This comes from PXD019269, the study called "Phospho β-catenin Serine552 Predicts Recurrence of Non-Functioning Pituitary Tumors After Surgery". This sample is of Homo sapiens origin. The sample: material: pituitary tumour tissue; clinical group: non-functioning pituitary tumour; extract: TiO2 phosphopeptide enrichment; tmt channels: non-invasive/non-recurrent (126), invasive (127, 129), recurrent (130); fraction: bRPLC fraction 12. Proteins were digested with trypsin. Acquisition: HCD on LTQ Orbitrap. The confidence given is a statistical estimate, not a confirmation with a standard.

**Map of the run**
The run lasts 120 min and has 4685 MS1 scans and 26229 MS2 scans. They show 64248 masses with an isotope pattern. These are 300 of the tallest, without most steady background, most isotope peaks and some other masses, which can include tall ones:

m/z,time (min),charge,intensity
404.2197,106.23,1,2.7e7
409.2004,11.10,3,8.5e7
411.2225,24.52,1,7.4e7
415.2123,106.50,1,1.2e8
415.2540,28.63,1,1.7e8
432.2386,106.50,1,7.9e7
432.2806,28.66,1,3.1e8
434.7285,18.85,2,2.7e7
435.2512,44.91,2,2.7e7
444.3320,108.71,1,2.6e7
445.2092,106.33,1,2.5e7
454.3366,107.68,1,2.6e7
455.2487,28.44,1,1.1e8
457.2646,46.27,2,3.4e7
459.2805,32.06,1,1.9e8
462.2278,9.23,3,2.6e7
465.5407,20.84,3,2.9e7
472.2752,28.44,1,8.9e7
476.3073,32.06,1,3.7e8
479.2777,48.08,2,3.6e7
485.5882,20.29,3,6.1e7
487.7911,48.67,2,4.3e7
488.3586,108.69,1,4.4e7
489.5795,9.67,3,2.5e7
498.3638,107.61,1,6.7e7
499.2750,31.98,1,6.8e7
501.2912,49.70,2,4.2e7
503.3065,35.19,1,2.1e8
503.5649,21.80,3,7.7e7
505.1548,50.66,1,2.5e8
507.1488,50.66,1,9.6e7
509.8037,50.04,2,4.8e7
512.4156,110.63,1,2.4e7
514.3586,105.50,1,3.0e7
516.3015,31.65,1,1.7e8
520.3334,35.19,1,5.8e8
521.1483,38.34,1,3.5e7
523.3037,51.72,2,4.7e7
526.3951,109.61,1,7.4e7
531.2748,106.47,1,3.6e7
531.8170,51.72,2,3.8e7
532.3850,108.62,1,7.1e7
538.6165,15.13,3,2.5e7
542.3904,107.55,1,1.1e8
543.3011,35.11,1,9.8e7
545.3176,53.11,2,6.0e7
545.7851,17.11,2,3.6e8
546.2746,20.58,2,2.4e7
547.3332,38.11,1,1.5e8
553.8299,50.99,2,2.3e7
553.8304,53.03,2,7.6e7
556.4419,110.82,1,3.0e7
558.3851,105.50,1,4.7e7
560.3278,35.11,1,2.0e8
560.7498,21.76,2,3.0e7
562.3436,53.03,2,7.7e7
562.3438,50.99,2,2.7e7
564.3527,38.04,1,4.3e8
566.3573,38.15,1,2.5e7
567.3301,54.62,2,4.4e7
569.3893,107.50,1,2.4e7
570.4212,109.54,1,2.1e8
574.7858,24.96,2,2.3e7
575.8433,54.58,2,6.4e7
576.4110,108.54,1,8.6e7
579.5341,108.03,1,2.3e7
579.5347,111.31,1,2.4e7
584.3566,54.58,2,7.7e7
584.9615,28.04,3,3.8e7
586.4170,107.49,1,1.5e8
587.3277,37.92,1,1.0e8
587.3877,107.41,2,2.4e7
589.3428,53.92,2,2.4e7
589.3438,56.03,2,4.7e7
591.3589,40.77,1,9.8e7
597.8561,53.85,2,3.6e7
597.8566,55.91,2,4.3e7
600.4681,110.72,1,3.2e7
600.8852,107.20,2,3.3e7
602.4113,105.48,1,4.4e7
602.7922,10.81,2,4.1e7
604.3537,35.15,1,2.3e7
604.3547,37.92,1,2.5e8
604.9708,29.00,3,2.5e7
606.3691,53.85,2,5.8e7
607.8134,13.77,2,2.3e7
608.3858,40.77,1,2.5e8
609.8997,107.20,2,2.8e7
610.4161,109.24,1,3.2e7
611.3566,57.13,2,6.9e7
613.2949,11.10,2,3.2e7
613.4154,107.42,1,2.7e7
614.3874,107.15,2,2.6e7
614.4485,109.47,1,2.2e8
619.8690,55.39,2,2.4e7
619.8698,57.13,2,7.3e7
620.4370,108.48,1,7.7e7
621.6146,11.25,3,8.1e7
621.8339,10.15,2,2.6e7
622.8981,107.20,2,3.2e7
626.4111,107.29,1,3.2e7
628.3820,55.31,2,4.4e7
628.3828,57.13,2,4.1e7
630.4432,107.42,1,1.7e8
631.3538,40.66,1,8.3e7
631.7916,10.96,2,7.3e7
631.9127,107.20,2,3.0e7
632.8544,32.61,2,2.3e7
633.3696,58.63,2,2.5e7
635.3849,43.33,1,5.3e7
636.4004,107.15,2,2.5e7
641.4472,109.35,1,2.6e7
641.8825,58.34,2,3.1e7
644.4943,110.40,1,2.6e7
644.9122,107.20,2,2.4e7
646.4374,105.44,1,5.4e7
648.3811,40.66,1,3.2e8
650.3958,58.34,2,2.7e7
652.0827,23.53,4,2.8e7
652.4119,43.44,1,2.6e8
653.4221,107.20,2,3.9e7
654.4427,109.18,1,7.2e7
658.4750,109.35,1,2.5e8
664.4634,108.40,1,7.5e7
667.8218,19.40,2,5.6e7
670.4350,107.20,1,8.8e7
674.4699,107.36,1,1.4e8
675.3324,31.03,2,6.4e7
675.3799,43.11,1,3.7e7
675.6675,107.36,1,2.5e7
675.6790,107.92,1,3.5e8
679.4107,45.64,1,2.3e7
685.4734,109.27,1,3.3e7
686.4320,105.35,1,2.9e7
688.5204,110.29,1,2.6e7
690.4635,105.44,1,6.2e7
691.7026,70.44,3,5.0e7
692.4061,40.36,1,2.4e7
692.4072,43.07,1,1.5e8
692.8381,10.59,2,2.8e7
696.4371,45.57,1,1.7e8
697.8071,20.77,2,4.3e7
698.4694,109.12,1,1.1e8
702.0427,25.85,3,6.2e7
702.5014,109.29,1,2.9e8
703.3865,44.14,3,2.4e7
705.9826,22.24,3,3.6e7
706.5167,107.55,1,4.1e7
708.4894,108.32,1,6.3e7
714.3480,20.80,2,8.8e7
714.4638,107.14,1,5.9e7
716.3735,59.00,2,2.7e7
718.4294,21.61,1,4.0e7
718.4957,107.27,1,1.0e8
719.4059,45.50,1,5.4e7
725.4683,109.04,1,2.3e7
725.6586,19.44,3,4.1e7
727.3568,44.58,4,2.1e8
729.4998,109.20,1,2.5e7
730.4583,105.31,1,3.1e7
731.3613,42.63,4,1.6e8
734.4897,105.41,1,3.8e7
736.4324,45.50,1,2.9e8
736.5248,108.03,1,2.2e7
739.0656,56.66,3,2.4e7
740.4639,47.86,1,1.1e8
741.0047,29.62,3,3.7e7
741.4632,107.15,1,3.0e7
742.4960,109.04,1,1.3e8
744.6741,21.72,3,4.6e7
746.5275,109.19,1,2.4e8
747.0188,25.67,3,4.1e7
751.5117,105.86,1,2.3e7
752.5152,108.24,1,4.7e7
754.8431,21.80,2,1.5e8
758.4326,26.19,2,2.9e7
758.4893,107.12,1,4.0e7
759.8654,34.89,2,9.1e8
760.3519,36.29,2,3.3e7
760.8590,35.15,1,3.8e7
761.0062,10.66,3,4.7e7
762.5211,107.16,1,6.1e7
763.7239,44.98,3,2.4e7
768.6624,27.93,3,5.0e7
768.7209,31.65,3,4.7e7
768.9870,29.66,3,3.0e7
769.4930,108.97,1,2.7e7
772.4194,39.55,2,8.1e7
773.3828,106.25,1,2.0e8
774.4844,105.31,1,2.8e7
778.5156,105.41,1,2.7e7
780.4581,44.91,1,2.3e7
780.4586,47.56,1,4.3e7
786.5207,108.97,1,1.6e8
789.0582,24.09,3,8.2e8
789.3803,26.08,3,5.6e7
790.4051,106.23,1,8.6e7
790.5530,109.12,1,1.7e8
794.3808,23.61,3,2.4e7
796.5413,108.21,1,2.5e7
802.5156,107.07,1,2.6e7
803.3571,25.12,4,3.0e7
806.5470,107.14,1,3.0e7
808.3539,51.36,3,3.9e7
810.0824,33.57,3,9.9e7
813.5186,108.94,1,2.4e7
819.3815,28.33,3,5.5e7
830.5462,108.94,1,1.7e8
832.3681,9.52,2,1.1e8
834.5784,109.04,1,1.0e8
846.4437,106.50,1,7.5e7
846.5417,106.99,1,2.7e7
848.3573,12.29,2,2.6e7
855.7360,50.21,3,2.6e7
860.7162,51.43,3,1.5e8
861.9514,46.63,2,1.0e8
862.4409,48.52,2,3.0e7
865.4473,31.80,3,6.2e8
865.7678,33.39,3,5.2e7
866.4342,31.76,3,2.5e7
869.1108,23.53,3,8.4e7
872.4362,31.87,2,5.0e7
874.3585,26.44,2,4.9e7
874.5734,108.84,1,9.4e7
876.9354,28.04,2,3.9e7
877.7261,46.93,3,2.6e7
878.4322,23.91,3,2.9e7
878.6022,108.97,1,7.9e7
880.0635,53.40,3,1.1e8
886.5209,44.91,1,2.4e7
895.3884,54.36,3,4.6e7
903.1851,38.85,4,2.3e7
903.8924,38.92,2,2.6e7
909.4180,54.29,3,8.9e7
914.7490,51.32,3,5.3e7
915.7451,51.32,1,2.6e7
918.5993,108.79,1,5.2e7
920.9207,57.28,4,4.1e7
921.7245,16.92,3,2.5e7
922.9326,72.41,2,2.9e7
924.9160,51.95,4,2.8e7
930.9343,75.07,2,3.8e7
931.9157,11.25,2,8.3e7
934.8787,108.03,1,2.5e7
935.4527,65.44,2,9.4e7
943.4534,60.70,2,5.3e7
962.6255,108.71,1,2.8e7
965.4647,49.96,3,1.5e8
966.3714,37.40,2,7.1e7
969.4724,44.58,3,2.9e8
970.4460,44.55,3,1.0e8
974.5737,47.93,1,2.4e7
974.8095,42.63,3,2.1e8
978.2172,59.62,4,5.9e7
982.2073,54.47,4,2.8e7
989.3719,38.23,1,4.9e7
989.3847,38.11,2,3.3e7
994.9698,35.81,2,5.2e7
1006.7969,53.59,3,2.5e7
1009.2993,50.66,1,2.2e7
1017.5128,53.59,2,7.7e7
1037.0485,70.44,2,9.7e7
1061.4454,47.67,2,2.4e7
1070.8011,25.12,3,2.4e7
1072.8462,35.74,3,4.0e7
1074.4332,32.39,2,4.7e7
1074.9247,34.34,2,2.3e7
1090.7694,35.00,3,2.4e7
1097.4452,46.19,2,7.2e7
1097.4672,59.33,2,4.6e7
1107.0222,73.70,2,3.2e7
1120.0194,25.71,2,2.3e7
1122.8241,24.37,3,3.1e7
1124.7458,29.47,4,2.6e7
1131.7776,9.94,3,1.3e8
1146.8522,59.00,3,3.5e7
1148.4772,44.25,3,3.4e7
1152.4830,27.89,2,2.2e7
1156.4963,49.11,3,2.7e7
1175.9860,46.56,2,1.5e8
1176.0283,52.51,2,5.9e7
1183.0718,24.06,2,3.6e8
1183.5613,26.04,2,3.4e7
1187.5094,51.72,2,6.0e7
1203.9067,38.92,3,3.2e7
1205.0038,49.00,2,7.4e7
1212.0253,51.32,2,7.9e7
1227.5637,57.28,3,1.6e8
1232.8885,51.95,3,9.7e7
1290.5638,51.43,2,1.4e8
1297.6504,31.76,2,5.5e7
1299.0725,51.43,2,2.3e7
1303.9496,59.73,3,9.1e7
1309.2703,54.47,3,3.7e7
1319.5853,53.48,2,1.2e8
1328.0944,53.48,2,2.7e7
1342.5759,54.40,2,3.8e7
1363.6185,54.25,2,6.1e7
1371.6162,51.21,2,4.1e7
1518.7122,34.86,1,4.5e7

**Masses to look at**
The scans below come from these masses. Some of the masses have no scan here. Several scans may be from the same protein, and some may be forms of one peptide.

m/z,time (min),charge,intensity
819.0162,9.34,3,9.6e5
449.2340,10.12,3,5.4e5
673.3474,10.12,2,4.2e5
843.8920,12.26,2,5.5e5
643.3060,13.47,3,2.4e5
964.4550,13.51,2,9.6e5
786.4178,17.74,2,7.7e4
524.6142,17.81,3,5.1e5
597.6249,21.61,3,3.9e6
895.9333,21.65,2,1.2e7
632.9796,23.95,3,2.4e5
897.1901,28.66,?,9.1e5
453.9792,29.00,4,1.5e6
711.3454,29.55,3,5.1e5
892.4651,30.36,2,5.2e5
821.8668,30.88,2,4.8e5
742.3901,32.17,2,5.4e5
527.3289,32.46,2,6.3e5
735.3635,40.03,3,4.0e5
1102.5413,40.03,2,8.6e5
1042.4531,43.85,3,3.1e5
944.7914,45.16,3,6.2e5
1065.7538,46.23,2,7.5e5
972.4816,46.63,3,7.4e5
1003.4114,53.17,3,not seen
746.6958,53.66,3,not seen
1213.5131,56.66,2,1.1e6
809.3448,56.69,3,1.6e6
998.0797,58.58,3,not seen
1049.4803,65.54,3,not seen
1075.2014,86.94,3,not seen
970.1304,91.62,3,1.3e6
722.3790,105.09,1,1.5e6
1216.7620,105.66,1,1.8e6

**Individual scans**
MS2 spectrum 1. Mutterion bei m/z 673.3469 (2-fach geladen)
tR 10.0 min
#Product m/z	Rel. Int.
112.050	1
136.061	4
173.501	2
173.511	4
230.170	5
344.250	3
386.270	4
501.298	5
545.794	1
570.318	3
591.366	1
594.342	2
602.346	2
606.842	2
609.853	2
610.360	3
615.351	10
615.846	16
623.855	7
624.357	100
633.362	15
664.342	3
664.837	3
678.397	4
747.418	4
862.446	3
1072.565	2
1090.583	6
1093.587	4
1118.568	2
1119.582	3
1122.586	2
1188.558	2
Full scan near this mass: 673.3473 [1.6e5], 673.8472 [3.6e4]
Assignment: [TMT6plex]-RDS[Phospho]SGGTK[TMT6plex]
Confidence in the match: probable, 95%
Source protein: 5'-AMP-activated protein kinase subunit beta-1 (PRKAB1, Q9Y478)
Assigned peaks:
intact tag: 230.170
b1: 386.270
b2: 501.298
b3-98: 570.318
y4: 591.366
precursor-98^2: 624.357
precursor-18^2: 664.342
precursor-17^2: 664.837
y5: 678.397
y6-98: 747.418
y7-98: 862.446

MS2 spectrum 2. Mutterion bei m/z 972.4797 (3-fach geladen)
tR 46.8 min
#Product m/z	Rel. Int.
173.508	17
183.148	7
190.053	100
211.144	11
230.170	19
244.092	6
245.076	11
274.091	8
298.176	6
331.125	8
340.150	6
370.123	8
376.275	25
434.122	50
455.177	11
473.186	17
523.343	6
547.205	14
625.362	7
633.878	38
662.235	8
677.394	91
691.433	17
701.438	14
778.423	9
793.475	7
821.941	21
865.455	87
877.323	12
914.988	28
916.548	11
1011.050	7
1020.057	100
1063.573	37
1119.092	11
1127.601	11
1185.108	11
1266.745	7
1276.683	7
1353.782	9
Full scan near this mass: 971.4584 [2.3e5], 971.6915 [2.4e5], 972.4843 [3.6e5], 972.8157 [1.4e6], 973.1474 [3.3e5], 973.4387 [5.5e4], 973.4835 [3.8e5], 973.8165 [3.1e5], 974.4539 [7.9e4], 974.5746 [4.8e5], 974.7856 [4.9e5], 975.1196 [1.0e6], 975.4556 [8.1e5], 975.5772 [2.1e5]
Assignment: [Acetyl]-M[Oxidation]EDLDQSPLVSSSDSPPRPQPAFK[TMT6plex]
Confidence in the match: secure, 99%
Source protein: Reticulon-4 (RTN4, Q9NQC3)
Assigned peaks:
int. PL-28: 183.148
b1: 190.053
int. PL: 211.144
intact tag: 230.170
int. DQ: 244.092
int. ED: 245.076
int. SPL: 298.176
int. DQS: 331.125
b3-64: 370.123
y1: 376.275
b3: 434.122
int. EDLD: 473.186
y2: 523.343
b4: 547.205
y9-17^2: 625.362
y9^2: 633.878
b5: 662.235
y10^2: 677.394
y4: 691.433
y12^2: 778.423
y13^2: 821.941
y14^2: 865.455
b7: 877.323
y15^2: 914.988
y6: 916.548
y17-18^2: 1011.050
y17^2: 1020.057
y18^2: 1063.573
y19-17^2: 1119.092
y19^2: 1127.601
y20^2: 1185.108
y9: 1266.745
y10: 1353.782

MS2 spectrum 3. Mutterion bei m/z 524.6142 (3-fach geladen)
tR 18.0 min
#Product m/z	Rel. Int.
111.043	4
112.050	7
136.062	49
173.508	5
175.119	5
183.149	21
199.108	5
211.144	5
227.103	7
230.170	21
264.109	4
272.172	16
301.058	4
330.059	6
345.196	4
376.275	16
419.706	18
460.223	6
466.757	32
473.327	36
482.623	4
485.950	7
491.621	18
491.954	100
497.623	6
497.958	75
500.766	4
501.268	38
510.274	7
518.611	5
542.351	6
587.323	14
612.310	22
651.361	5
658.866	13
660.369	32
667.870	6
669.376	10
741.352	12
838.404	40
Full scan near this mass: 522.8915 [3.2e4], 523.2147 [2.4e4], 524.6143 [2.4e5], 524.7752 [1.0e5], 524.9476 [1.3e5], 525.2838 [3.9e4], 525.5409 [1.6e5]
Assignment: [TMT6plex]-DDK[TMT6plex]DS[Phospho]PK[TMT6plex]
Confidence in the match: secure, 99%
Source protein: Sodium/potassium-transporting ATPase subunit alpha-3 (ATP1A3, P13637)
Assigned peaks:
intact tag: 230.170
b1: 345.196
y1: 376.275
b2: 460.223
b4^2: 466.757
y2: 473.327
precursor-98^3: 491.954
b5-98^2: 501.268
precursor-18^3: 518.611
y3-98: 542.351

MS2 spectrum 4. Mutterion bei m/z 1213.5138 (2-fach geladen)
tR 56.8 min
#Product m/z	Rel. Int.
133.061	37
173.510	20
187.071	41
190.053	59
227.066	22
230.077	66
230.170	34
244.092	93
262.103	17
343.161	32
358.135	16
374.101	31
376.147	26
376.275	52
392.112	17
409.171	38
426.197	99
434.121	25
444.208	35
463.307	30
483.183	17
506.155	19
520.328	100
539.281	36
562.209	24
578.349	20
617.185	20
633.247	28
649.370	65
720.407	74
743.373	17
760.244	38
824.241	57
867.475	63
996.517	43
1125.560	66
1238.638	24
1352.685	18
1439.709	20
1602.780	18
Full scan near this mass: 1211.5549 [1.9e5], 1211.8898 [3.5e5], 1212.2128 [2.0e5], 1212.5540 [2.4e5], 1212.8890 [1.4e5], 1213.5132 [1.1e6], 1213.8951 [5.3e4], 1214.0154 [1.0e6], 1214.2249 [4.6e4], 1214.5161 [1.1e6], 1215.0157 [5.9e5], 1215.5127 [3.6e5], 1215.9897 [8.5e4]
Assignment: [Acetyl]-M[Oxidation]EDM[Oxidation]NEYSNIEEFAEGSK[TMT6plex]
Confidence in the match: secure, 99%
Source protein: Heterogeneous nuclear ribonucleoprotein D-like (HNRNPDL, O14979)
Assigned peaks:
int. EG: 187.071
b1: 190.053
intact tag: 230.170
int. NE: 244.092
int. EDM[Oxidation]-18: 374.101
y1: 376.275
int. EDM[Oxidation]: 392.112
b3: 434.121
int. SNIE: 444.208
y2: 463.307
int. EDM[Oxidation]N: 506.155
y3: 520.328
y4: 649.370
y5: 720.407
b6-64: 760.244
b6: 824.241
y6: 867.475
y7: 996.517
y8: 1125.560
y9: 1238.638
y10: 1352.685
y11: 1439.709
y12: 1602.780

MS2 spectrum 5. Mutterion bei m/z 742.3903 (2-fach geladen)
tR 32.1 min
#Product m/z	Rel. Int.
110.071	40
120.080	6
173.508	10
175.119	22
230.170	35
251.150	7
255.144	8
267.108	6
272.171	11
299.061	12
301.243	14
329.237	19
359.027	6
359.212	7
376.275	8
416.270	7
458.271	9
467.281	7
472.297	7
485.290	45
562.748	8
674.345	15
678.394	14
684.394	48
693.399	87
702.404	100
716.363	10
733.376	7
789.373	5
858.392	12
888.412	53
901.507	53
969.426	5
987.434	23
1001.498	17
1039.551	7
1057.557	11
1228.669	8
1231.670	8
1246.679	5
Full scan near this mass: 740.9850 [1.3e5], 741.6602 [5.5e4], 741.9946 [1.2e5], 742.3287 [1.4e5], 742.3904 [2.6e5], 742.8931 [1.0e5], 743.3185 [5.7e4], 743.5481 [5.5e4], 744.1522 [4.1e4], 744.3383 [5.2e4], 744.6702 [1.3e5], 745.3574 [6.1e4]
Assignment: [TMT6plex]-VSS[Phospho]PTVNTTLR
Confidence in the match: probable, 90%
Source protein: Kinesin light chain 4 (KLC4, Q9NSK0)
Assigned peaks:
y1: 175.119
intact tag: 230.170
a1: 301.243
b1: 329.237
b2: 416.270
y4-18: 472.297
b3-98: 485.290
precursor-98^2: 693.399
precursor-18^2: 733.376
y8: 901.507
y10-98: 1057.557

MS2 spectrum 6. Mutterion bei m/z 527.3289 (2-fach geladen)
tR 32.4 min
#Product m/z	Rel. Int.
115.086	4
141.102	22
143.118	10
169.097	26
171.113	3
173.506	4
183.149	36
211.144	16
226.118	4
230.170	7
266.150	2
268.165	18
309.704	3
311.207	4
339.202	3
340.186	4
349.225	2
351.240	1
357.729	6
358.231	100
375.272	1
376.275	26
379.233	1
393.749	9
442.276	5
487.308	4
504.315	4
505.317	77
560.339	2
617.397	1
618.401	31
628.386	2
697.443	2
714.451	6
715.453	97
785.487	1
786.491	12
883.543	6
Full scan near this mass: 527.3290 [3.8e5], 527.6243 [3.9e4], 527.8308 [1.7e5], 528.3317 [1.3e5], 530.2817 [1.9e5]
Assignment: GLPAPIEK[TMT6plex]
Confidence in the match: probable, 95%
Source protein: Immunoglobulin heavy constant gamma 2 (IGHG2, P01859) (or a close relative)
Assigned peaks:
int. PA-28: 141.102
a2: 143.118
int. PA: 169.097
b2: 171.113
int. LP-28: 183.149
int. LP: 211.144
intact tag: 230.170
int. PAP: 266.150
b3: 268.165
a4: 311.207
b4: 339.202
int. PIE: 340.186
y4-18^2: 349.225
y4^2: 358.231
y1: 376.275
int. LPAP: 379.233
y5^2: 393.749
y6^2: 442.276
y2-18: 487.308
y2: 505.317
y3: 618.401
y4-18: 697.443
y4: 715.453
y5: 786.491
y6: 883.543

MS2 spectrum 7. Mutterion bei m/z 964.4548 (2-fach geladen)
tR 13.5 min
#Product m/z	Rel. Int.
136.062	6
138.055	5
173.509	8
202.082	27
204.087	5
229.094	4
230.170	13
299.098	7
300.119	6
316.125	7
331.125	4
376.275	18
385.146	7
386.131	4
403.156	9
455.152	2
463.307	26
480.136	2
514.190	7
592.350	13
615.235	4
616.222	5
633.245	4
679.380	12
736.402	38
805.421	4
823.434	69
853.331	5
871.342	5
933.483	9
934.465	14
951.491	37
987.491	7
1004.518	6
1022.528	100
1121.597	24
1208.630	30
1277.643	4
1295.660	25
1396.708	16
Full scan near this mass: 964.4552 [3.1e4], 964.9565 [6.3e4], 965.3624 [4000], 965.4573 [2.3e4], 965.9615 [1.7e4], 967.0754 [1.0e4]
Assignment: SNNSETSSVAQSGSESK[TMT6plex]
Confidence in the match: secure, 99%
Source protein: E3 SUMO-protein ligase RanBP2 (RANBP2, P49792) (or a close relative)
Assigned peaks:
b2: 202.082
int. NN: 229.094
intact tag: 230.170
b3-17: 299.098
b3: 316.125
int. NSE: 331.125
y1: 376.275
b4-18: 385.146
b4-17: 386.131
b4: 403.156
y2: 463.307
b5-18: 514.190
y3: 592.350
b6-18: 615.235
b6-17: 616.222
b6: 633.245
y4: 679.380
y5: 736.402
y6-18: 805.421
y6: 823.434
y7-18: 933.483
y7-17: 934.465
y7: 951.491
y8-18: 1004.518
y8: 1022.528
y9: 1121.597
y10: 1208.630
y11-18: 1277.643
y11: 1295.660
y12: 1396.708

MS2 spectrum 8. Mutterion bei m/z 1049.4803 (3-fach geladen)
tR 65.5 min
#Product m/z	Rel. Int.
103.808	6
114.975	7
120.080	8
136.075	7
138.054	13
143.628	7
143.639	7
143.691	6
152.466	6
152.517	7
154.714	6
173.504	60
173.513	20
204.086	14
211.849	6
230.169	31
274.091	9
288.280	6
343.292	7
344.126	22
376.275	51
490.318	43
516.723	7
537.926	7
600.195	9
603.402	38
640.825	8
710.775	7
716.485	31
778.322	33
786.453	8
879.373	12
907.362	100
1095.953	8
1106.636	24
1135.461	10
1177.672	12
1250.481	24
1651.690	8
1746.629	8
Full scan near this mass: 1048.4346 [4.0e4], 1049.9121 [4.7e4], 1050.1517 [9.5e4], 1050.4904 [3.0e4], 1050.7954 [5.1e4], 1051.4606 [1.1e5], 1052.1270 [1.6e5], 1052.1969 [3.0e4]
Assignment: [TMT6plex]-GSC[Carbamidomethyl]EDEPMDSTMDDAVAGDFALINK[TMT6plex]
Confidence in the match: probable, 90%
Source protein: Arginyl-tRNA--protein transferase 1 (ATE1, O95260)
Assigned peaks:
F immonium: 120.080
intact tag: 230.169
int. PMD: 344.126
y1: 376.275
y2: 490.318
y3: 603.402
y4: 716.485
b5: 778.322
a6: 879.373
b6: 907.362
y8: 1106.636
b8: 1135.461
y9: 1177.672
b9: 1250.481

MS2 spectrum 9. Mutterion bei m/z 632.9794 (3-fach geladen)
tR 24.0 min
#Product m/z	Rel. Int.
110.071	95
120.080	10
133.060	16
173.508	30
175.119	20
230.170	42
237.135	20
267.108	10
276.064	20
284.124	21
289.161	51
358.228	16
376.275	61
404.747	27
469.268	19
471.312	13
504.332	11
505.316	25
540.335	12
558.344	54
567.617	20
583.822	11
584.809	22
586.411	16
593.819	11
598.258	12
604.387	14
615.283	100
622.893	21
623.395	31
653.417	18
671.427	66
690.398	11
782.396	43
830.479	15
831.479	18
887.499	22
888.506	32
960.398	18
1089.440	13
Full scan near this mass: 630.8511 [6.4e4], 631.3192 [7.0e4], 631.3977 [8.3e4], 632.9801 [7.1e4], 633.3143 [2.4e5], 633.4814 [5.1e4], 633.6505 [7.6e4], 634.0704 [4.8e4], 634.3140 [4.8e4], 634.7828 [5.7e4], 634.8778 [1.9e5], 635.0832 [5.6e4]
Assignment: [TMT6plex]-QLSIHETEDPNDNR
Confidence in the match: secure, 99%
Source protein: Sodium/potassium-transporting ATPase subunit alpha-3 (ATP1A3, P13637)
Assigned peaks:
H immonium: 110.071
y1: 175.119
intact tag: 230.170
int. HE: 267.108
y2: 289.161
b1: 358.228
b5^2: 404.747
b6^2: 469.268
b2: 471.312
b3-18: 540.335
b3: 558.344
y5-17: 598.258
y5: 615.283
b4-18: 653.417
b4: 671.427
y8: 960.398
y9: 1089.440

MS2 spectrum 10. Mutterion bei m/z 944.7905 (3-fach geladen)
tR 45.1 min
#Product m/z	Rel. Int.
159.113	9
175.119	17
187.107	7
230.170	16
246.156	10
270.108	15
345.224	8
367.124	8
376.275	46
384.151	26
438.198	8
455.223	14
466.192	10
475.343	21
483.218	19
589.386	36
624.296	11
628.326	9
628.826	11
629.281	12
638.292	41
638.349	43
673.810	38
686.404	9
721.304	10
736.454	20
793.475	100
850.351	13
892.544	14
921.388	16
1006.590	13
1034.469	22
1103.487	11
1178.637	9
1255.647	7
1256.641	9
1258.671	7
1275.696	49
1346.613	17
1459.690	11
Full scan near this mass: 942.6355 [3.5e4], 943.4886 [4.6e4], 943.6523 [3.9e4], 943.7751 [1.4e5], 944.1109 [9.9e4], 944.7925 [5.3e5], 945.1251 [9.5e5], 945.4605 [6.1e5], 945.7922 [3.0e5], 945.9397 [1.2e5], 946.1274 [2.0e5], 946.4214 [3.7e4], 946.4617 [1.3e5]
Assignment: [TMT6plex]-RPS[Phospho]GTGTGPEDGRPSLGSPYGQPPR
Confidence in the match: outside chance, 30%
Competing matches: [TMT6plex]-RPSGT[Phospho]GTGPEDGRPSLGSPYGQPPR, outside chance, 15%; [TMT6plex]-RPSGTGT[Phospho]GPEDGRPSLGSPYGQPPR, outside chance, 10%
Source protein: PDZ and LIM domain protein 4 (PDLIM4, P50479), if the peptide is right
Assigned peaks (first sequence):
y1: 175.119
intact tag: 230.170
y12^2: 628.326
y12^2 13C: 628.826
b11-18^2: 673.810
b9-17: 1103.487
y12: 1255.647
y12 13C: 1256.641
b11-18: 1346.613

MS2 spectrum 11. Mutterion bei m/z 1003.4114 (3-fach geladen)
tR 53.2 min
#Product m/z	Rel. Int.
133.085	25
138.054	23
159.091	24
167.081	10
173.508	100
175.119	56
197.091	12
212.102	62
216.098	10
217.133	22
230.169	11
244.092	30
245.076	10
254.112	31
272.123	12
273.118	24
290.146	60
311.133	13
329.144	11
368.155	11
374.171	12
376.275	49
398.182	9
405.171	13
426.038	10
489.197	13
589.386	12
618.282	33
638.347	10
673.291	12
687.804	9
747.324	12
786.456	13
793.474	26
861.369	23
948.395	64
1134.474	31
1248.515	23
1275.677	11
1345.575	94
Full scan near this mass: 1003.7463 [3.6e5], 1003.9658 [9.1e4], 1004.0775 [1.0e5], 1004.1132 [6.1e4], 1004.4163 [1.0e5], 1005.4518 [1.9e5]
Assignment: [Acetyl]-ATGGGPFEDGM[Oxidation]NDQDLPNWSNENVDDR
Confidence in the match: probable, 90%
Source protein: Pericentriolar material 1 protein (PCM1, Q15154)
Assigned peaks:
W immonium: 159.091
y1: 175.119
b2-18: 197.091
int. PN: 212.102
int. TGG: 216.098
int. DQ: 244.092
int. ED: 245.076
b3-18: 254.112
b3: 272.123
y2-17: 273.118
y2: 290.146
b4-18: 311.133
b4: 329.144
b5-18: 368.155
y6^2: 374.171
int. PNW: 398.182
y3: 405.171
int. PFED: 489.197
y5: 618.282
y11^2: 673.291
y6: 747.324
y7: 861.369
y8: 948.395
y9: 1134.474
y10: 1248.515
y11: 1345.575

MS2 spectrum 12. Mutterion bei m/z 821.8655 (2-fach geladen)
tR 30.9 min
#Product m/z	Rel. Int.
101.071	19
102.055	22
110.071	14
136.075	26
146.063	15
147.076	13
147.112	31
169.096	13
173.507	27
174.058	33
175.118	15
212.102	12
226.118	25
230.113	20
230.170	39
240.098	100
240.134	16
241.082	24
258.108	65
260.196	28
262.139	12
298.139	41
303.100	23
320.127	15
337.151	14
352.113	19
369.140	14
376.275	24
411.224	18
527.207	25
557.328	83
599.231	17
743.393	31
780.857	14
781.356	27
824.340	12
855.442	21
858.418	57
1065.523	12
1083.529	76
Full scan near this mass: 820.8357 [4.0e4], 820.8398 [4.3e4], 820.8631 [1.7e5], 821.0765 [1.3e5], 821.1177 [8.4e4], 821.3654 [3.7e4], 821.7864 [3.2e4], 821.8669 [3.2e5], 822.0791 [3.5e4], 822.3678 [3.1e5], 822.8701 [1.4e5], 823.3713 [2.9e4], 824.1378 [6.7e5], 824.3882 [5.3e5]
Assignment: no reliable match

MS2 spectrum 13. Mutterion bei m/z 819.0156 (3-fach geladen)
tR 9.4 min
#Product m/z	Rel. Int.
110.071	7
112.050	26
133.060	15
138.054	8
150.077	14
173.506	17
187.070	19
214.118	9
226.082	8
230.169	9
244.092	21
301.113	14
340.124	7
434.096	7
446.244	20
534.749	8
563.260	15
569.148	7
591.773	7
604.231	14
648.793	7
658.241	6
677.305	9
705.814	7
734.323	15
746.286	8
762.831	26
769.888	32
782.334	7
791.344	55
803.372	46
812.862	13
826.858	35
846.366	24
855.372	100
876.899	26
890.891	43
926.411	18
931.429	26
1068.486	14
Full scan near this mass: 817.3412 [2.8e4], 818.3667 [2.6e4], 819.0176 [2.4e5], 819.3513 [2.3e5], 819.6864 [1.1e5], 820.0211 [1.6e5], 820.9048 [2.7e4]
Assignment: [TMT6plex]-TDNAGDQHGGGGGGGGGAGAAGGGGGGEN
Confidence in the match: secure, 99%
Source protein: Heterogeneous nuclear ribonucleoprotein L (HNRNPL, P14866)
Assigned peaks:
H immonium: 110.071
y1: 133.060
int. GE: 187.070
intact tag: 230.169
y2-18: 244.092
y3-18: 301.113
b2: 446.244
b8^2: 534.749
b9^2: 563.260
b10^2: 591.773
y8: 604.231
b12^2: 648.793
y9-17: 658.241
b13^2: 677.305
b14^2: 705.814
b15^2: 734.323
b16^2: 762.831
b17-18^2: 782.334
b17^2: 791.344
b6: 803.372
b18^2: 826.858
b19-18^2: 846.366
b19^2: 855.372
b20^2: 890.891
b21^2: 926.411
b7: 931.429
b8: 1068.486

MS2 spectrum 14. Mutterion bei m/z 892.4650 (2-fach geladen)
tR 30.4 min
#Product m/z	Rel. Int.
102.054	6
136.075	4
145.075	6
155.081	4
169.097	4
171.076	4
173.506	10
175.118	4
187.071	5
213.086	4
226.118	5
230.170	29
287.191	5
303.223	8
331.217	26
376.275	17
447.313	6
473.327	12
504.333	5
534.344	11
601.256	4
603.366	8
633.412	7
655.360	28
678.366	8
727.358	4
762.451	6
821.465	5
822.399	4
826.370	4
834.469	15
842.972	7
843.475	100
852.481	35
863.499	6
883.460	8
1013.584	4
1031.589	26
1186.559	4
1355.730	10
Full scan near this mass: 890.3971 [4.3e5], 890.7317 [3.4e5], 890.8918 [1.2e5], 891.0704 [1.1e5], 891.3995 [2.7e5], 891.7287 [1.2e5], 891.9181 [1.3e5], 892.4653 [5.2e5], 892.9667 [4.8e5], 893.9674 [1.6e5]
Assignment: [TMT6plex]-TPTGS[Phospho]PATEVSAK[TMT6plex]
Confidence in the match: probable, 95%
Competing matches: [TMT6plex]-TPT[Phospho]GSPATEVSAK[TMT6plex], outside chance, 5%
Source protein: Lysine-specific demethylase 2B (KDM2B, Q8NHM5)
Assigned peaks (first sequence):
E immonium: 102.054
int. PA: 169.097
intact tag: 230.170
a1: 303.223
b1: 331.217
y1: 376.275
y2: 447.313
y3: 534.344
y4: 633.412
b5-98: 655.360
y12-98^2: 678.366
y12^2: 727.358
y5: 762.451
precursor-98^2: 843.475
y6: 863.499
precursor-18^2: 883.460
y8-18: 1013.584
y8: 1031.589
y12-98: 1355.730

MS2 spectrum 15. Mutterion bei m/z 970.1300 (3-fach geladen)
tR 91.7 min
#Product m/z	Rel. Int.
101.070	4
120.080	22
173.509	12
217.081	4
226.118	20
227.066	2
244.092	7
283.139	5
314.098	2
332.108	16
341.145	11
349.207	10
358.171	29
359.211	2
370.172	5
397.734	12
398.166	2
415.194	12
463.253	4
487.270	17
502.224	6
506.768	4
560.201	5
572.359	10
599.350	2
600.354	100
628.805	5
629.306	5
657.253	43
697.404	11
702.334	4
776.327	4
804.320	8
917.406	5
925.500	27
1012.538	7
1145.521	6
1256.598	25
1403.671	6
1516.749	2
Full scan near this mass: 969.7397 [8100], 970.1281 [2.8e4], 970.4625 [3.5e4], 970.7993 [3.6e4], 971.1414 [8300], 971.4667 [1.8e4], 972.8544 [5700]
Assignment: [TMT6plex]-EQLPPMSEDFLLDALSEDFSGPQN
Confidence in the match: secure, 99%
Source protein: Calpastatin (CAST, P20810)
Assigned peaks:
Q immonium: 101.070
F immonium: 120.080
int. SE: 217.081
int. PQ: 226.118
y2-17: 244.092
int. GPQ: 283.139
int. SED-18: 314.098
int. SED: 332.108
y3-17: 341.145
y3: 358.171
b1: 359.211
int. SGPQ: 370.172
y4-17: 398.166
y4: 415.194
b2: 487.270
y5: 502.224
int. PMSED: 560.201
a3: 572.359
b3: 600.354
int. PPMSED: 657.253
b4: 697.404
b6: 925.500
b7: 1012.538
b9: 1256.598
b10: 1403.671
b11: 1516.749

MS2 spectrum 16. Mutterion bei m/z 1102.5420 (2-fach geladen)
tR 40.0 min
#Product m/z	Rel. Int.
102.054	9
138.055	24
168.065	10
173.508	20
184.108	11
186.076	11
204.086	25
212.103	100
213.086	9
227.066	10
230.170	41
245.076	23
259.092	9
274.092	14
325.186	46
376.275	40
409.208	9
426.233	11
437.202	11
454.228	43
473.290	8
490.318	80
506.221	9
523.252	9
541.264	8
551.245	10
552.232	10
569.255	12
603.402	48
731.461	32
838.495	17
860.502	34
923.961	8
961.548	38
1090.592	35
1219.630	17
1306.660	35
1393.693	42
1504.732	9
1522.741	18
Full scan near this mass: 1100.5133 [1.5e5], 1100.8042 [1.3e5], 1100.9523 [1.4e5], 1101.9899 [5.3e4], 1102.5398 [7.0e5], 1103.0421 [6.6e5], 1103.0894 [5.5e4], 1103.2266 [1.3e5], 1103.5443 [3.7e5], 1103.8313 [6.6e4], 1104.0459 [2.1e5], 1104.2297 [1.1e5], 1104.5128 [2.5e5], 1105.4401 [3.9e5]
Assignment: EDLPNLESSEETEQINK[TMT6plex]
Confidence in the match: secure, 99%
Source protein: Vacuolar protein sorting-associated protein 35 (VPS35, Q96QK1)
Assigned peaks:
a1: 102.054
int. PN-28: 184.108
int. PN: 212.103
b2-18: 227.066
intact tag: 230.170
b2: 245.076
int. EE: 259.092
int. LPN: 325.186
y1: 376.275
b4-18: 437.202
int. PNLE: 454.228
y2-17: 473.290
y2: 490.318
a5: 541.264
b5-18: 551.245
b5-17: 552.232
b5: 569.255
y3: 603.402
y4: 731.461
y5: 860.502
y14^2: 923.961
y6: 961.548
y7: 1090.592
y8: 1219.630
y9: 1306.660
y10: 1393.693
y11-18: 1504.732
y11: 1522.741

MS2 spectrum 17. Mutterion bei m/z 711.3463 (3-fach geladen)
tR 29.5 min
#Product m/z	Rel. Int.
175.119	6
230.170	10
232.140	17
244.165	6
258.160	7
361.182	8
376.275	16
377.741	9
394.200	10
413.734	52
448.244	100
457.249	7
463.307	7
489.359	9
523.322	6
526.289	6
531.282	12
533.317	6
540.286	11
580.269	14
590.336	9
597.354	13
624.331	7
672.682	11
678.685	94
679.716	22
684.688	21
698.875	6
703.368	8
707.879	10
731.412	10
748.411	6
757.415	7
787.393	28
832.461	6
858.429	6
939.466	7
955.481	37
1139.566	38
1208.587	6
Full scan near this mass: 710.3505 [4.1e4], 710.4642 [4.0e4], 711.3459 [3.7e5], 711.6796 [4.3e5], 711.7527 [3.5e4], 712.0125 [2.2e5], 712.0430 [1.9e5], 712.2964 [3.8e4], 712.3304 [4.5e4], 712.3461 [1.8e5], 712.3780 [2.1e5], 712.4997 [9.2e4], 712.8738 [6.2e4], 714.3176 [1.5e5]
Assignment: [TMT6plex]-ERVPDS[Phospho]PSPAPSLEEGR
Confidence in the match: secure, 98%
Source protein: Dachshund homolog 1 (DACH1, Q9UI36)
Assigned peaks:
y1: 175.119
intact tag: 230.170
y2: 232.140
b2^2: 258.160
y3: 361.182
y7^2: 394.200
b5^2: 413.734
b6-98^2: 448.244
b8-98^2: 540.286
b8-18^2: 580.269
b3-17: 597.354
b10-98^2: 624.331
precursor-98^3: 678.685
y7: 787.393
y8: 858.429
y9: 955.481
y11: 1139.566
y12-98: 1208.587

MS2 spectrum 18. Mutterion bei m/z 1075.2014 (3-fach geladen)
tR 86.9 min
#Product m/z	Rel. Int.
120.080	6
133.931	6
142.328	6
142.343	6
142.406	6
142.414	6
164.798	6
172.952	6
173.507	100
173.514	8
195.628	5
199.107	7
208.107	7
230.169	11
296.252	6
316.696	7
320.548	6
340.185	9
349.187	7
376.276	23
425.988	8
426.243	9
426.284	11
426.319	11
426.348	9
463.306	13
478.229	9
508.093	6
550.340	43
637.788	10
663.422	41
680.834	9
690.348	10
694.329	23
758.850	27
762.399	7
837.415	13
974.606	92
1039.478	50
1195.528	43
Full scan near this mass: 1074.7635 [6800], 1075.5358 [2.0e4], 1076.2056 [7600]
Assignment: [TMT6plex]-ETETFSDSS[Phospho]PIEIIDEFPTLISSK[TMT6plex]
Confidence in the match: favoured, 70%
Competing matches: [TMT6plex]-ETETFSDS[Phospho]SPIEIIDEFPTLISSK[TMT6plex], outside chance, 15%
Source protein: Reticulon-4 (RTN4, Q9NQC3)
Assigned peaks (first sequence):
F immonium: 120.080
int. PT: 199.107
intact tag: 230.169
int. PIE: 340.185
y1: 376.276
y2: 463.306
y3: 550.340
y4: 663.422
b4: 690.348
b5: 837.415
y7: 974.606
b7: 1039.478
b9-98: 1195.528

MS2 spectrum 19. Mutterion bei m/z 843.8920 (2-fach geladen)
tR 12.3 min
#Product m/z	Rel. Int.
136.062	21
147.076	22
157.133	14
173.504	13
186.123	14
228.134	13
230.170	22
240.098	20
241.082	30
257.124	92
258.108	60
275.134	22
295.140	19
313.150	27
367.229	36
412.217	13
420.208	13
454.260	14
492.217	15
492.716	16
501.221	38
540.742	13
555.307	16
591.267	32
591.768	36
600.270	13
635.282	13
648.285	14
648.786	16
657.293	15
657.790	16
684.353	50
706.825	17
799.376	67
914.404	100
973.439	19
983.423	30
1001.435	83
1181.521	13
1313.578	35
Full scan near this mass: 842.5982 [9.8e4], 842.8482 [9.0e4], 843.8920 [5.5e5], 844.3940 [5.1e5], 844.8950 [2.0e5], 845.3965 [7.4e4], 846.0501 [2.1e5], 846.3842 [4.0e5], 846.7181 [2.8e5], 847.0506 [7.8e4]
Assignment: [TMT6plex]-HSTEN[Deamidated]DSPTNVQQ
Confidence in the match: secure, 99%
Source protein: Protein farnesyltransferase/geranylgeranyltransferase type-1 subunit alpha (FNTA, P49354)
Assigned peaks:
y1: 147.076
int. VQ: 228.134
intact tag: 230.170
y2-18: 257.124
y2-17: 258.108
y2: 275.134
int. PTN-18: 295.140
int. PTN: 313.150
b1: 367.229
int. PTNV: 412.217
b2: 454.260
b7-18^2: 492.217
b7-18^2 13C: 492.716
b7^2: 501.221
b8-18^2: 540.742
b3: 555.307
b9-18^2: 591.267
b9-18^2 13C: 591.768
b9^2: 600.270
b10-18^2: 648.285
b10-17^2: 648.786
b10^2: 657.293
b10^2 13C: 657.790
b4: 684.353
b11^2: 706.825
b5: 799.376
b6: 914.404
a7: 973.439
b7-18: 983.423
b7: 1001.435
b9-18: 1181.521
b10: 1313.578

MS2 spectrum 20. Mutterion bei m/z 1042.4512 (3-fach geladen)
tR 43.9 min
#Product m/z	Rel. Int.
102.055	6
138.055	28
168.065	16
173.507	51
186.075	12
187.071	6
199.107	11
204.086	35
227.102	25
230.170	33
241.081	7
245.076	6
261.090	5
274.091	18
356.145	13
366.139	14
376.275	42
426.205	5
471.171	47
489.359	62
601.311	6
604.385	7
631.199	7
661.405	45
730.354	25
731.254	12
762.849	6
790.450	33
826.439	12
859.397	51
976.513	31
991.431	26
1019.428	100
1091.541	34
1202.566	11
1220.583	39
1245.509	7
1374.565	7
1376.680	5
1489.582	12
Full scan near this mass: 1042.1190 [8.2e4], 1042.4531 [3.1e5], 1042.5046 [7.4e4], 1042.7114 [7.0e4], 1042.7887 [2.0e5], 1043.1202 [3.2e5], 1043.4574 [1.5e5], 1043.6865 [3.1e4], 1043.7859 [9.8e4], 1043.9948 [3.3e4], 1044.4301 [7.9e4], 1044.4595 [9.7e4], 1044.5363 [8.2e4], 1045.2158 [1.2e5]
Assignment: [TMT6plex]-AGNEEEC[Carbamidomethyl]PEEDMEGVEDGEEGDLK[TMT6plex]
Confidence in the match: secure, 99%
Source protein: Lysine-specific demethylase 4A (KDM4A, O75164)
Assigned peaks:
E immonium: 102.055
int. EG: 187.071
int. PE-28: 199.107
int. PE: 227.102
intact tag: 230.170
int. ED: 245.076
int. ME: 261.090
int. PEE: 356.145
y1: 376.275
int. PEED: 471.171
y2: 489.359
b4: 601.311
y3: 604.385
y4: 661.405
b5: 730.354
int. PEEDME: 731.254
y5: 790.450
b6: 859.397
y7: 976.513
a7: 991.431
b7: 1019.428
y8: 1091.541
y9-18: 1202.566
y9: 1220.583
b10: 1374.565
y11: 1376.680
b11: 1489.582

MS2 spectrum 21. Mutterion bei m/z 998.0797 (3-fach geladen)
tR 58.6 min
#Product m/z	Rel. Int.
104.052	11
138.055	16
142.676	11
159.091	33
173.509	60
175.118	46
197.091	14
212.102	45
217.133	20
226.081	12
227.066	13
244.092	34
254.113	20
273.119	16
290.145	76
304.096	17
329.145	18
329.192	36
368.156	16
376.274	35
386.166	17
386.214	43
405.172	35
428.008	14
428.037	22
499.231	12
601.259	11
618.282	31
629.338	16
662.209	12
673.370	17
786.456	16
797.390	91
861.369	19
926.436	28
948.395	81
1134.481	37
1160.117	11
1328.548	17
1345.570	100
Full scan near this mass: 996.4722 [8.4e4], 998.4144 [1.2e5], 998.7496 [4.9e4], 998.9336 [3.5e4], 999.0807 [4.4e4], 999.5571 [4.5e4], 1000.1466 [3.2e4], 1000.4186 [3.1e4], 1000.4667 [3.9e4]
Against scan 11, the neutral mass is about 16.00 Da lighter. Recurring here: scan 11's y1, y2, y3, y5, y7, y8, y9 and y11.
Assignment: [Acetyl]-ATGGGPFEDGMNDQDLPNWSNENVDDR
Confidence in the match: probable, 90%
Source protein: Pericentriolar material 1 protein (PCM1, Q15154)
Assigned peaks:
M immonium: 104.052
W immonium: 159.091
y1: 175.118
b2-18: 197.091
int. PN: 212.102
int. DQ: 244.092
b3-18: 254.113
y2-17: 273.119
y2: 290.145
int. DGM: 304.096
b4: 329.145
b5-18: 368.156
b5: 386.166
y3: 405.172
y5-17: 601.259
y5: 618.282
y7: 861.369
y8: 948.395
y9: 1134.481
y11-17: 1328.548
y11: 1345.570

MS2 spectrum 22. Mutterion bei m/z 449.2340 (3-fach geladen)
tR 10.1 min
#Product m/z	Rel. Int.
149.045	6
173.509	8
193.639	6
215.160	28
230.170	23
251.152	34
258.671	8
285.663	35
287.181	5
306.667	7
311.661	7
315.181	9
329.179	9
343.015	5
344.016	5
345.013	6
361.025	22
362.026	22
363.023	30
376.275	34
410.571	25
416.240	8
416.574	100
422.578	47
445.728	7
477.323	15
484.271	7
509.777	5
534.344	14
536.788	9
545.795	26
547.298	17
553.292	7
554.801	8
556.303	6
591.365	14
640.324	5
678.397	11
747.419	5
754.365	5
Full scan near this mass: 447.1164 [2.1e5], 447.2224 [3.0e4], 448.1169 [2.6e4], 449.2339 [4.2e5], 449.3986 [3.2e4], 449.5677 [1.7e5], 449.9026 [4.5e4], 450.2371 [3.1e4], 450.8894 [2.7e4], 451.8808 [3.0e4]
Assignment: [TMT6plex]-RDS[Phospho]SGGTK[TMT6plex]
Confidence in the match: probable, 95%
Source protein: 5'-AMP-activated protein kinase subunit beta-1 (PRKAB1, Q9Y478)
Assigned peaks:
b1^2: 193.639
intact tag: 230.170
b2^2: 251.152
y3-18^2: 258.671
b3-98^2: 285.663
y4-18^2: 287.181
b4-98^2: 329.179
y1: 376.275
precursor-98^3: 416.574
y2: 477.323
b2-17: 484.271
y3: 534.344
y4: 591.365
y5: 678.397
y6-98: 747.419

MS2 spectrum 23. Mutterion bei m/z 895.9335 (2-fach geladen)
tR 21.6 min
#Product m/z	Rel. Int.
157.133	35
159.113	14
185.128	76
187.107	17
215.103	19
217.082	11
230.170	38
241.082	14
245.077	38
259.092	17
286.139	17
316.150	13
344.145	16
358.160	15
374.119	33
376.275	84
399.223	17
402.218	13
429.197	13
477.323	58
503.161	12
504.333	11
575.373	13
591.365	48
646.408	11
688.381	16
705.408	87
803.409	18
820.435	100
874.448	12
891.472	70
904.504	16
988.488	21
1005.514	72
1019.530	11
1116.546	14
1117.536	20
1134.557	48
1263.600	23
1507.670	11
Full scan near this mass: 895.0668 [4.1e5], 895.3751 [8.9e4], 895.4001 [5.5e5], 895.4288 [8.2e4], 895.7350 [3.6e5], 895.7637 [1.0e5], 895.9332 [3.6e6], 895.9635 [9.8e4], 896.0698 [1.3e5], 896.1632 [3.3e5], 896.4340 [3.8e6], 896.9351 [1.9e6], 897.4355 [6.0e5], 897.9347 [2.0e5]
Assignment: LAVDEEENADNNTK[TMT6plex]
Confidence in the match: secure, 99%
Source protein: Transferrin receptor protein 1 (TFRC, P02786)
Assigned peaks:
a2: 157.133
b2: 185.128
int. VD-28: 187.107
int. VD: 215.103
int. DE-28: 217.082
intact tag: 230.170
int. EE-18: 241.082
int. DE: 245.077
int. EE: 259.092
int. AVD: 286.139
int. VDE: 344.145
int. DEE: 374.119
y1: 376.275
b4: 399.223
y2: 477.323
int. DEEE: 503.161
y3: 591.365
y4-17: 688.381
y4: 705.408
y5-17: 803.409
y5: 820.435
y6-17: 874.448
y6: 891.472
y7-17: 988.488
y7: 1005.514
y8-18: 1116.546
y8-17: 1117.536
y8: 1134.557
y9: 1263.600
y11: 1507.670

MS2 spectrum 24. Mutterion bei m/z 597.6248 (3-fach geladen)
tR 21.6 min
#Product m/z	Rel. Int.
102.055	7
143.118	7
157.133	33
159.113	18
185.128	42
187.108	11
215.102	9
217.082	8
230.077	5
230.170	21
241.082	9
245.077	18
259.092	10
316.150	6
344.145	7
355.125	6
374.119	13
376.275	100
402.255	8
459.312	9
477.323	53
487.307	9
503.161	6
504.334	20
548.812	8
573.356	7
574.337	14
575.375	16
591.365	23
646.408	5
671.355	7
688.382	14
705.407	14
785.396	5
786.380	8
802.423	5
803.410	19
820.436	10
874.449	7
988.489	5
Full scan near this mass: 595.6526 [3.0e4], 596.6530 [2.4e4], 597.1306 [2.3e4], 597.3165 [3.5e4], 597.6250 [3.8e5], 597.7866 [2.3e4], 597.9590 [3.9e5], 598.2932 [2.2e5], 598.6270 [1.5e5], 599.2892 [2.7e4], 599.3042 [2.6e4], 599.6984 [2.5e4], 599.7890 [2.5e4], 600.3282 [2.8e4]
The same neutral mass as scan 23, at another charge and at about the same time. Shared peaks include that scan's b2, y1, y2, y3, y4 and y5.
Assignment: LAVDEEENADNNTK[TMT6plex]
Confidence in the match: probable, 90%
Source protein: Transferrin receptor protein 1 (TFRC, P02786)
Assigned peaks:
E immonium: 102.055
a2: 157.133
b2: 185.128
int. VD-28: 187.108
int. VD: 215.102
int. DE-28: 217.082
int. DN: 230.077
intact tag: 230.170
int. EE-18: 241.082
int. DE: 245.077
int. EE: 259.092
int. VDE: 344.145
int. DEE: 374.119
y1: 376.275
y2-18: 459.312
y2: 477.323
int. DEEE: 503.161
y3-18: 573.356
y3-17: 574.337
y3: 591.365
y4-17: 688.382
y4: 705.407
y5-18: 802.423
y5-17: 803.410
y5: 820.436
y6-17: 874.449
y7-17: 988.489

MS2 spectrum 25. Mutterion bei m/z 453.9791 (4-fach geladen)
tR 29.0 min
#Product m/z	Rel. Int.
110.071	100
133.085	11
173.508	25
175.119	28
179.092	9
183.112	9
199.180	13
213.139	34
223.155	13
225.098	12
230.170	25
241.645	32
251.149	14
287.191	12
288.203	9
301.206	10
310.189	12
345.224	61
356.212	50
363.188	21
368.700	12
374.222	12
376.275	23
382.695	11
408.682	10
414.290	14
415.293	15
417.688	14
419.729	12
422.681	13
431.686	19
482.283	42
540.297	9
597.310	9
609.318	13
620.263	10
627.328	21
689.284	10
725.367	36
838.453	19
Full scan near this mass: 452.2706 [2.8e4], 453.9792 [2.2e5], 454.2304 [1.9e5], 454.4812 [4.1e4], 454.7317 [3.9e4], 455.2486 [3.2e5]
Assignment: [TMT6plex]-GS[Phospho]PSSHLLGADHGLR
Confidence in the match: favoured, 75%
Competing matches: [TMT6plex]-GSPS[Phospho]SHLLGADHGLR, outside chance, 15%; [TMT6plex]-GSPSS[Phospho]HLLGADHGLR, outside chance, 5%
Source protein: Pre-mRNA-processing factor 40 homolog B (PRPF40B, Q6NWY9)
Assigned peaks (first sequence):
H immonium: 110.071
y1: 175.119
int. HL-28: 223.155
int. SH: 225.098
intact tag: 230.170
y4^2: 241.645
int. HL: 251.149
b1: 287.191
y2: 288.203
y3: 345.224
b2-98: 356.212
y7^2: 363.188
b6-98^2: 382.695
y8^2: 419.729
b6-18^2: 422.681
b6^2: 431.686
y4: 482.283
b4-98: 540.297
y5: 597.310
b4-18: 620.263
b5-98: 627.328
y7: 725.367
y8: 838.453

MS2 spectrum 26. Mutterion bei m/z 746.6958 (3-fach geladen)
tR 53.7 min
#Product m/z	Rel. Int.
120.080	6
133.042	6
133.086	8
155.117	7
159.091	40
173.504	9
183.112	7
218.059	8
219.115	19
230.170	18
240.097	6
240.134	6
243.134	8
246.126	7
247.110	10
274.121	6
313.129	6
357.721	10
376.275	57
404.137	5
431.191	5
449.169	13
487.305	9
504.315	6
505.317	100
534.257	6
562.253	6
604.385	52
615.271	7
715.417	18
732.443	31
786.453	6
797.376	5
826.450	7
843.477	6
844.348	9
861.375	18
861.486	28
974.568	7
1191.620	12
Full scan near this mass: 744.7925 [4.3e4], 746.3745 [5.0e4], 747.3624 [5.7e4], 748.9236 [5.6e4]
Assignment: M[Oxidation]VSDINNAWGC[Carbamidomethyl]LEQVEK[TMT6plex]
Confidence in the match: secure, 99%
Source protein: Alpha-actinin-1 (ACTN1, P12814)
Assigned peaks:
C(cam) immonium: 133.042
W immonium: 159.091
b2-64: 183.112
int. GC[Carbamidomethyl]: 218.059
a2: 219.115
intact tag: 230.170
int. LE: 243.134
int. C[Carbamidomethyl]L-28: 246.126
b2: 247.110
int. C[Carbamidomethyl]L: 274.121
y4-18^2: 357.721
y1: 376.275
int. WGC[Carbamidomethyl]: 404.137
b4: 449.169
y2-18: 487.305
y2: 505.317
a5: 534.257
b5: 562.253
y3: 604.385
y4-17: 715.417
y4: 732.443
b8-64: 797.376
y5-18: 843.477
b8-17: 844.348
b8: 861.375
y5: 861.486
y6: 974.568
y8: 1191.620

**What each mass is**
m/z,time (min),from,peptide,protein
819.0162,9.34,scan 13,[TMT6plex]-TDNAGDQHGGGGGGGGGAGAAGGGGGGEN,HNRNPL
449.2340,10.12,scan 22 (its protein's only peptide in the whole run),[TMT6plex]-RDS[Phospho]SGGTK[TMT6plex],PRKAB1 (rests on one peptide)
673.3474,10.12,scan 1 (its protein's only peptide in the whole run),[TMT6plex]-RDS[Phospho]SGGTK[TMT6plex],PRKAB1 (rests on one peptide)
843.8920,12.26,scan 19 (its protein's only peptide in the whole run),[TMT6plex]-HSTEN[Deamidated]DSPTNVQQ,FNTA (rests on one peptide)
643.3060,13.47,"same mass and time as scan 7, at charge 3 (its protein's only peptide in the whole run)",SNNSETSSVAQSGSESK[TMT6plex],RANBP2 (or a close relative) (rests on one peptide)
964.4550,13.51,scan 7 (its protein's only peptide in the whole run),SNNSETSSVAQSGSESK[TMT6plex],RANBP2 (or a close relative) (rests on one peptide)
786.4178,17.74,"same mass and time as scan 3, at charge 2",[TMT6plex]-DDK[TMT6plex]DS[Phospho]PK[TMT6plex],ATP1A3
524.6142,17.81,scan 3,[TMT6plex]-DDK[TMT6plex]DS[Phospho]PK[TMT6plex],ATP1A3
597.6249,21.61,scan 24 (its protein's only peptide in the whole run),LAVDEEENADNNTK[TMT6plex],TFRC (rests on one peptide)
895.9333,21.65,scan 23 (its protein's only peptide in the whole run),LAVDEEENADNNTK[TMT6plex],TFRC (rests on one peptide)
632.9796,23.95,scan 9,[TMT6plex]-QLSIHETEDPNDNR,ATP1A3
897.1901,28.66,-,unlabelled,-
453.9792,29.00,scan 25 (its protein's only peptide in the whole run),[TMT6plex]-GS[Phospho]PSSHLLGADHGLR (site uncertain),PRPF40B (rests on one peptide)
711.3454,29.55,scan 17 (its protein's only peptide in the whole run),[TMT6plex]-ERVPDS[Phospho]PSPAPSLEEGR,DACH1 (rests on one peptide)
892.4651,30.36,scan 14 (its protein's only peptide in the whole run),[TMT6plex]-TPTGS[Phospho]PATEVSAK[TMT6plex] (site uncertain),KDM2B (rests on one peptide)
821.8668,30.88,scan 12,unlabelled,-
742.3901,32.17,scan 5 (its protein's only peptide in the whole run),[TMT6plex]-VSS[Phospho]PTVNTTLR,KLC4 (rests on one peptide)
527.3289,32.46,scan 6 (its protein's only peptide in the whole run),GLPAPIEK[TMT6plex],IGHG2 (or a close relative) (rests on one peptide)
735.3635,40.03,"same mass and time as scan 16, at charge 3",EDLPNLESSEETEQINK[TMT6plex],VPS35
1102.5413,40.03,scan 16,EDLPNLESSEETEQINK[TMT6plex],VPS35
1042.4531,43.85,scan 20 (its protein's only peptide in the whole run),[TMT6plex]-AGNEEEC[Carbamidomethyl]PEEDMEGVEDGEEGDLK[TMT6plex],KDM4A (rests on one peptide)
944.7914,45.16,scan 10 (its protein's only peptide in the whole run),[TMT6plex]-RPS[Phospho]GTGTGPEDGRPSLGSPYGQPPR (only a guess),"PDLIM4, if the peptide is right (rests on one peptide)"
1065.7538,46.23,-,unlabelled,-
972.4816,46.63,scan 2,[Acetyl]-M[Oxidation]EDLDQSPLVSSSDSPPRPQPAFK[TMT6plex],RTN4
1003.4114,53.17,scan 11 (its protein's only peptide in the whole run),[Acetyl]-ATGGGPFEDGM[Oxidation]NDQDLPNWSNENVDDR,PCM1 (rests on one peptide)
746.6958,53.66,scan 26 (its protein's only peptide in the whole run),M[Oxidation]VSDINNAWGC[Carbamidomethyl]LEQVEK[TMT6plex],ACTN1 (rests on one peptide)
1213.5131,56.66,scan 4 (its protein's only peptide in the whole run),[Acetyl]-M[Oxidation]EDM[Oxidation]NEYSNIEEFAEGSK[TMT6plex],HNRNPDL (rests on one peptide)
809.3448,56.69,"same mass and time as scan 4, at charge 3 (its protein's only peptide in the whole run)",[Acetyl]-M[Oxidation]EDM[Oxidation]NEYSNIEEFAEGSK[TMT6plex],HNRNPDL (rests on one peptide)
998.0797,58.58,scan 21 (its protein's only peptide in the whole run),[Acetyl]-ATGGGPFEDGMNDQDLPNWSNENVDDR,PCM1 (rests on one peptide)
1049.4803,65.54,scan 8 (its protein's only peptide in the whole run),[TMT6plex]-GSC[Carbamidomethyl]EDEPMDSTMDDAVAGDFALINK[TMT6plex],ATE1 (rests on one peptide)
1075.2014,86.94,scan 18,[TMT6plex]-ETETFSDSS[Phospho]PIEIIDEFPTLISSK[TMT6plex] (site uncertain),RTN4
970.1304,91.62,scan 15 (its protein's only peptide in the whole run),[TMT6plex]-EQLPPMSEDFLLDALSEDFSGPQN,CAST (rests on one peptide)
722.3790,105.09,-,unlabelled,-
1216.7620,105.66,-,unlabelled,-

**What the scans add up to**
- Scans 2 and 18: 2 peptides of Reticulon-4 (RTN4, Q9NQC3). These scans cover residues 1-24 and 855-878 of its 1192 residues.
- Scans 3 and 9: 2 peptides of Sodium/potassium-transporting ATPase subunit alpha-3 (ATP1A3, P13637). These scans cover residues 6-12 and 479-492 of its 1013 residues.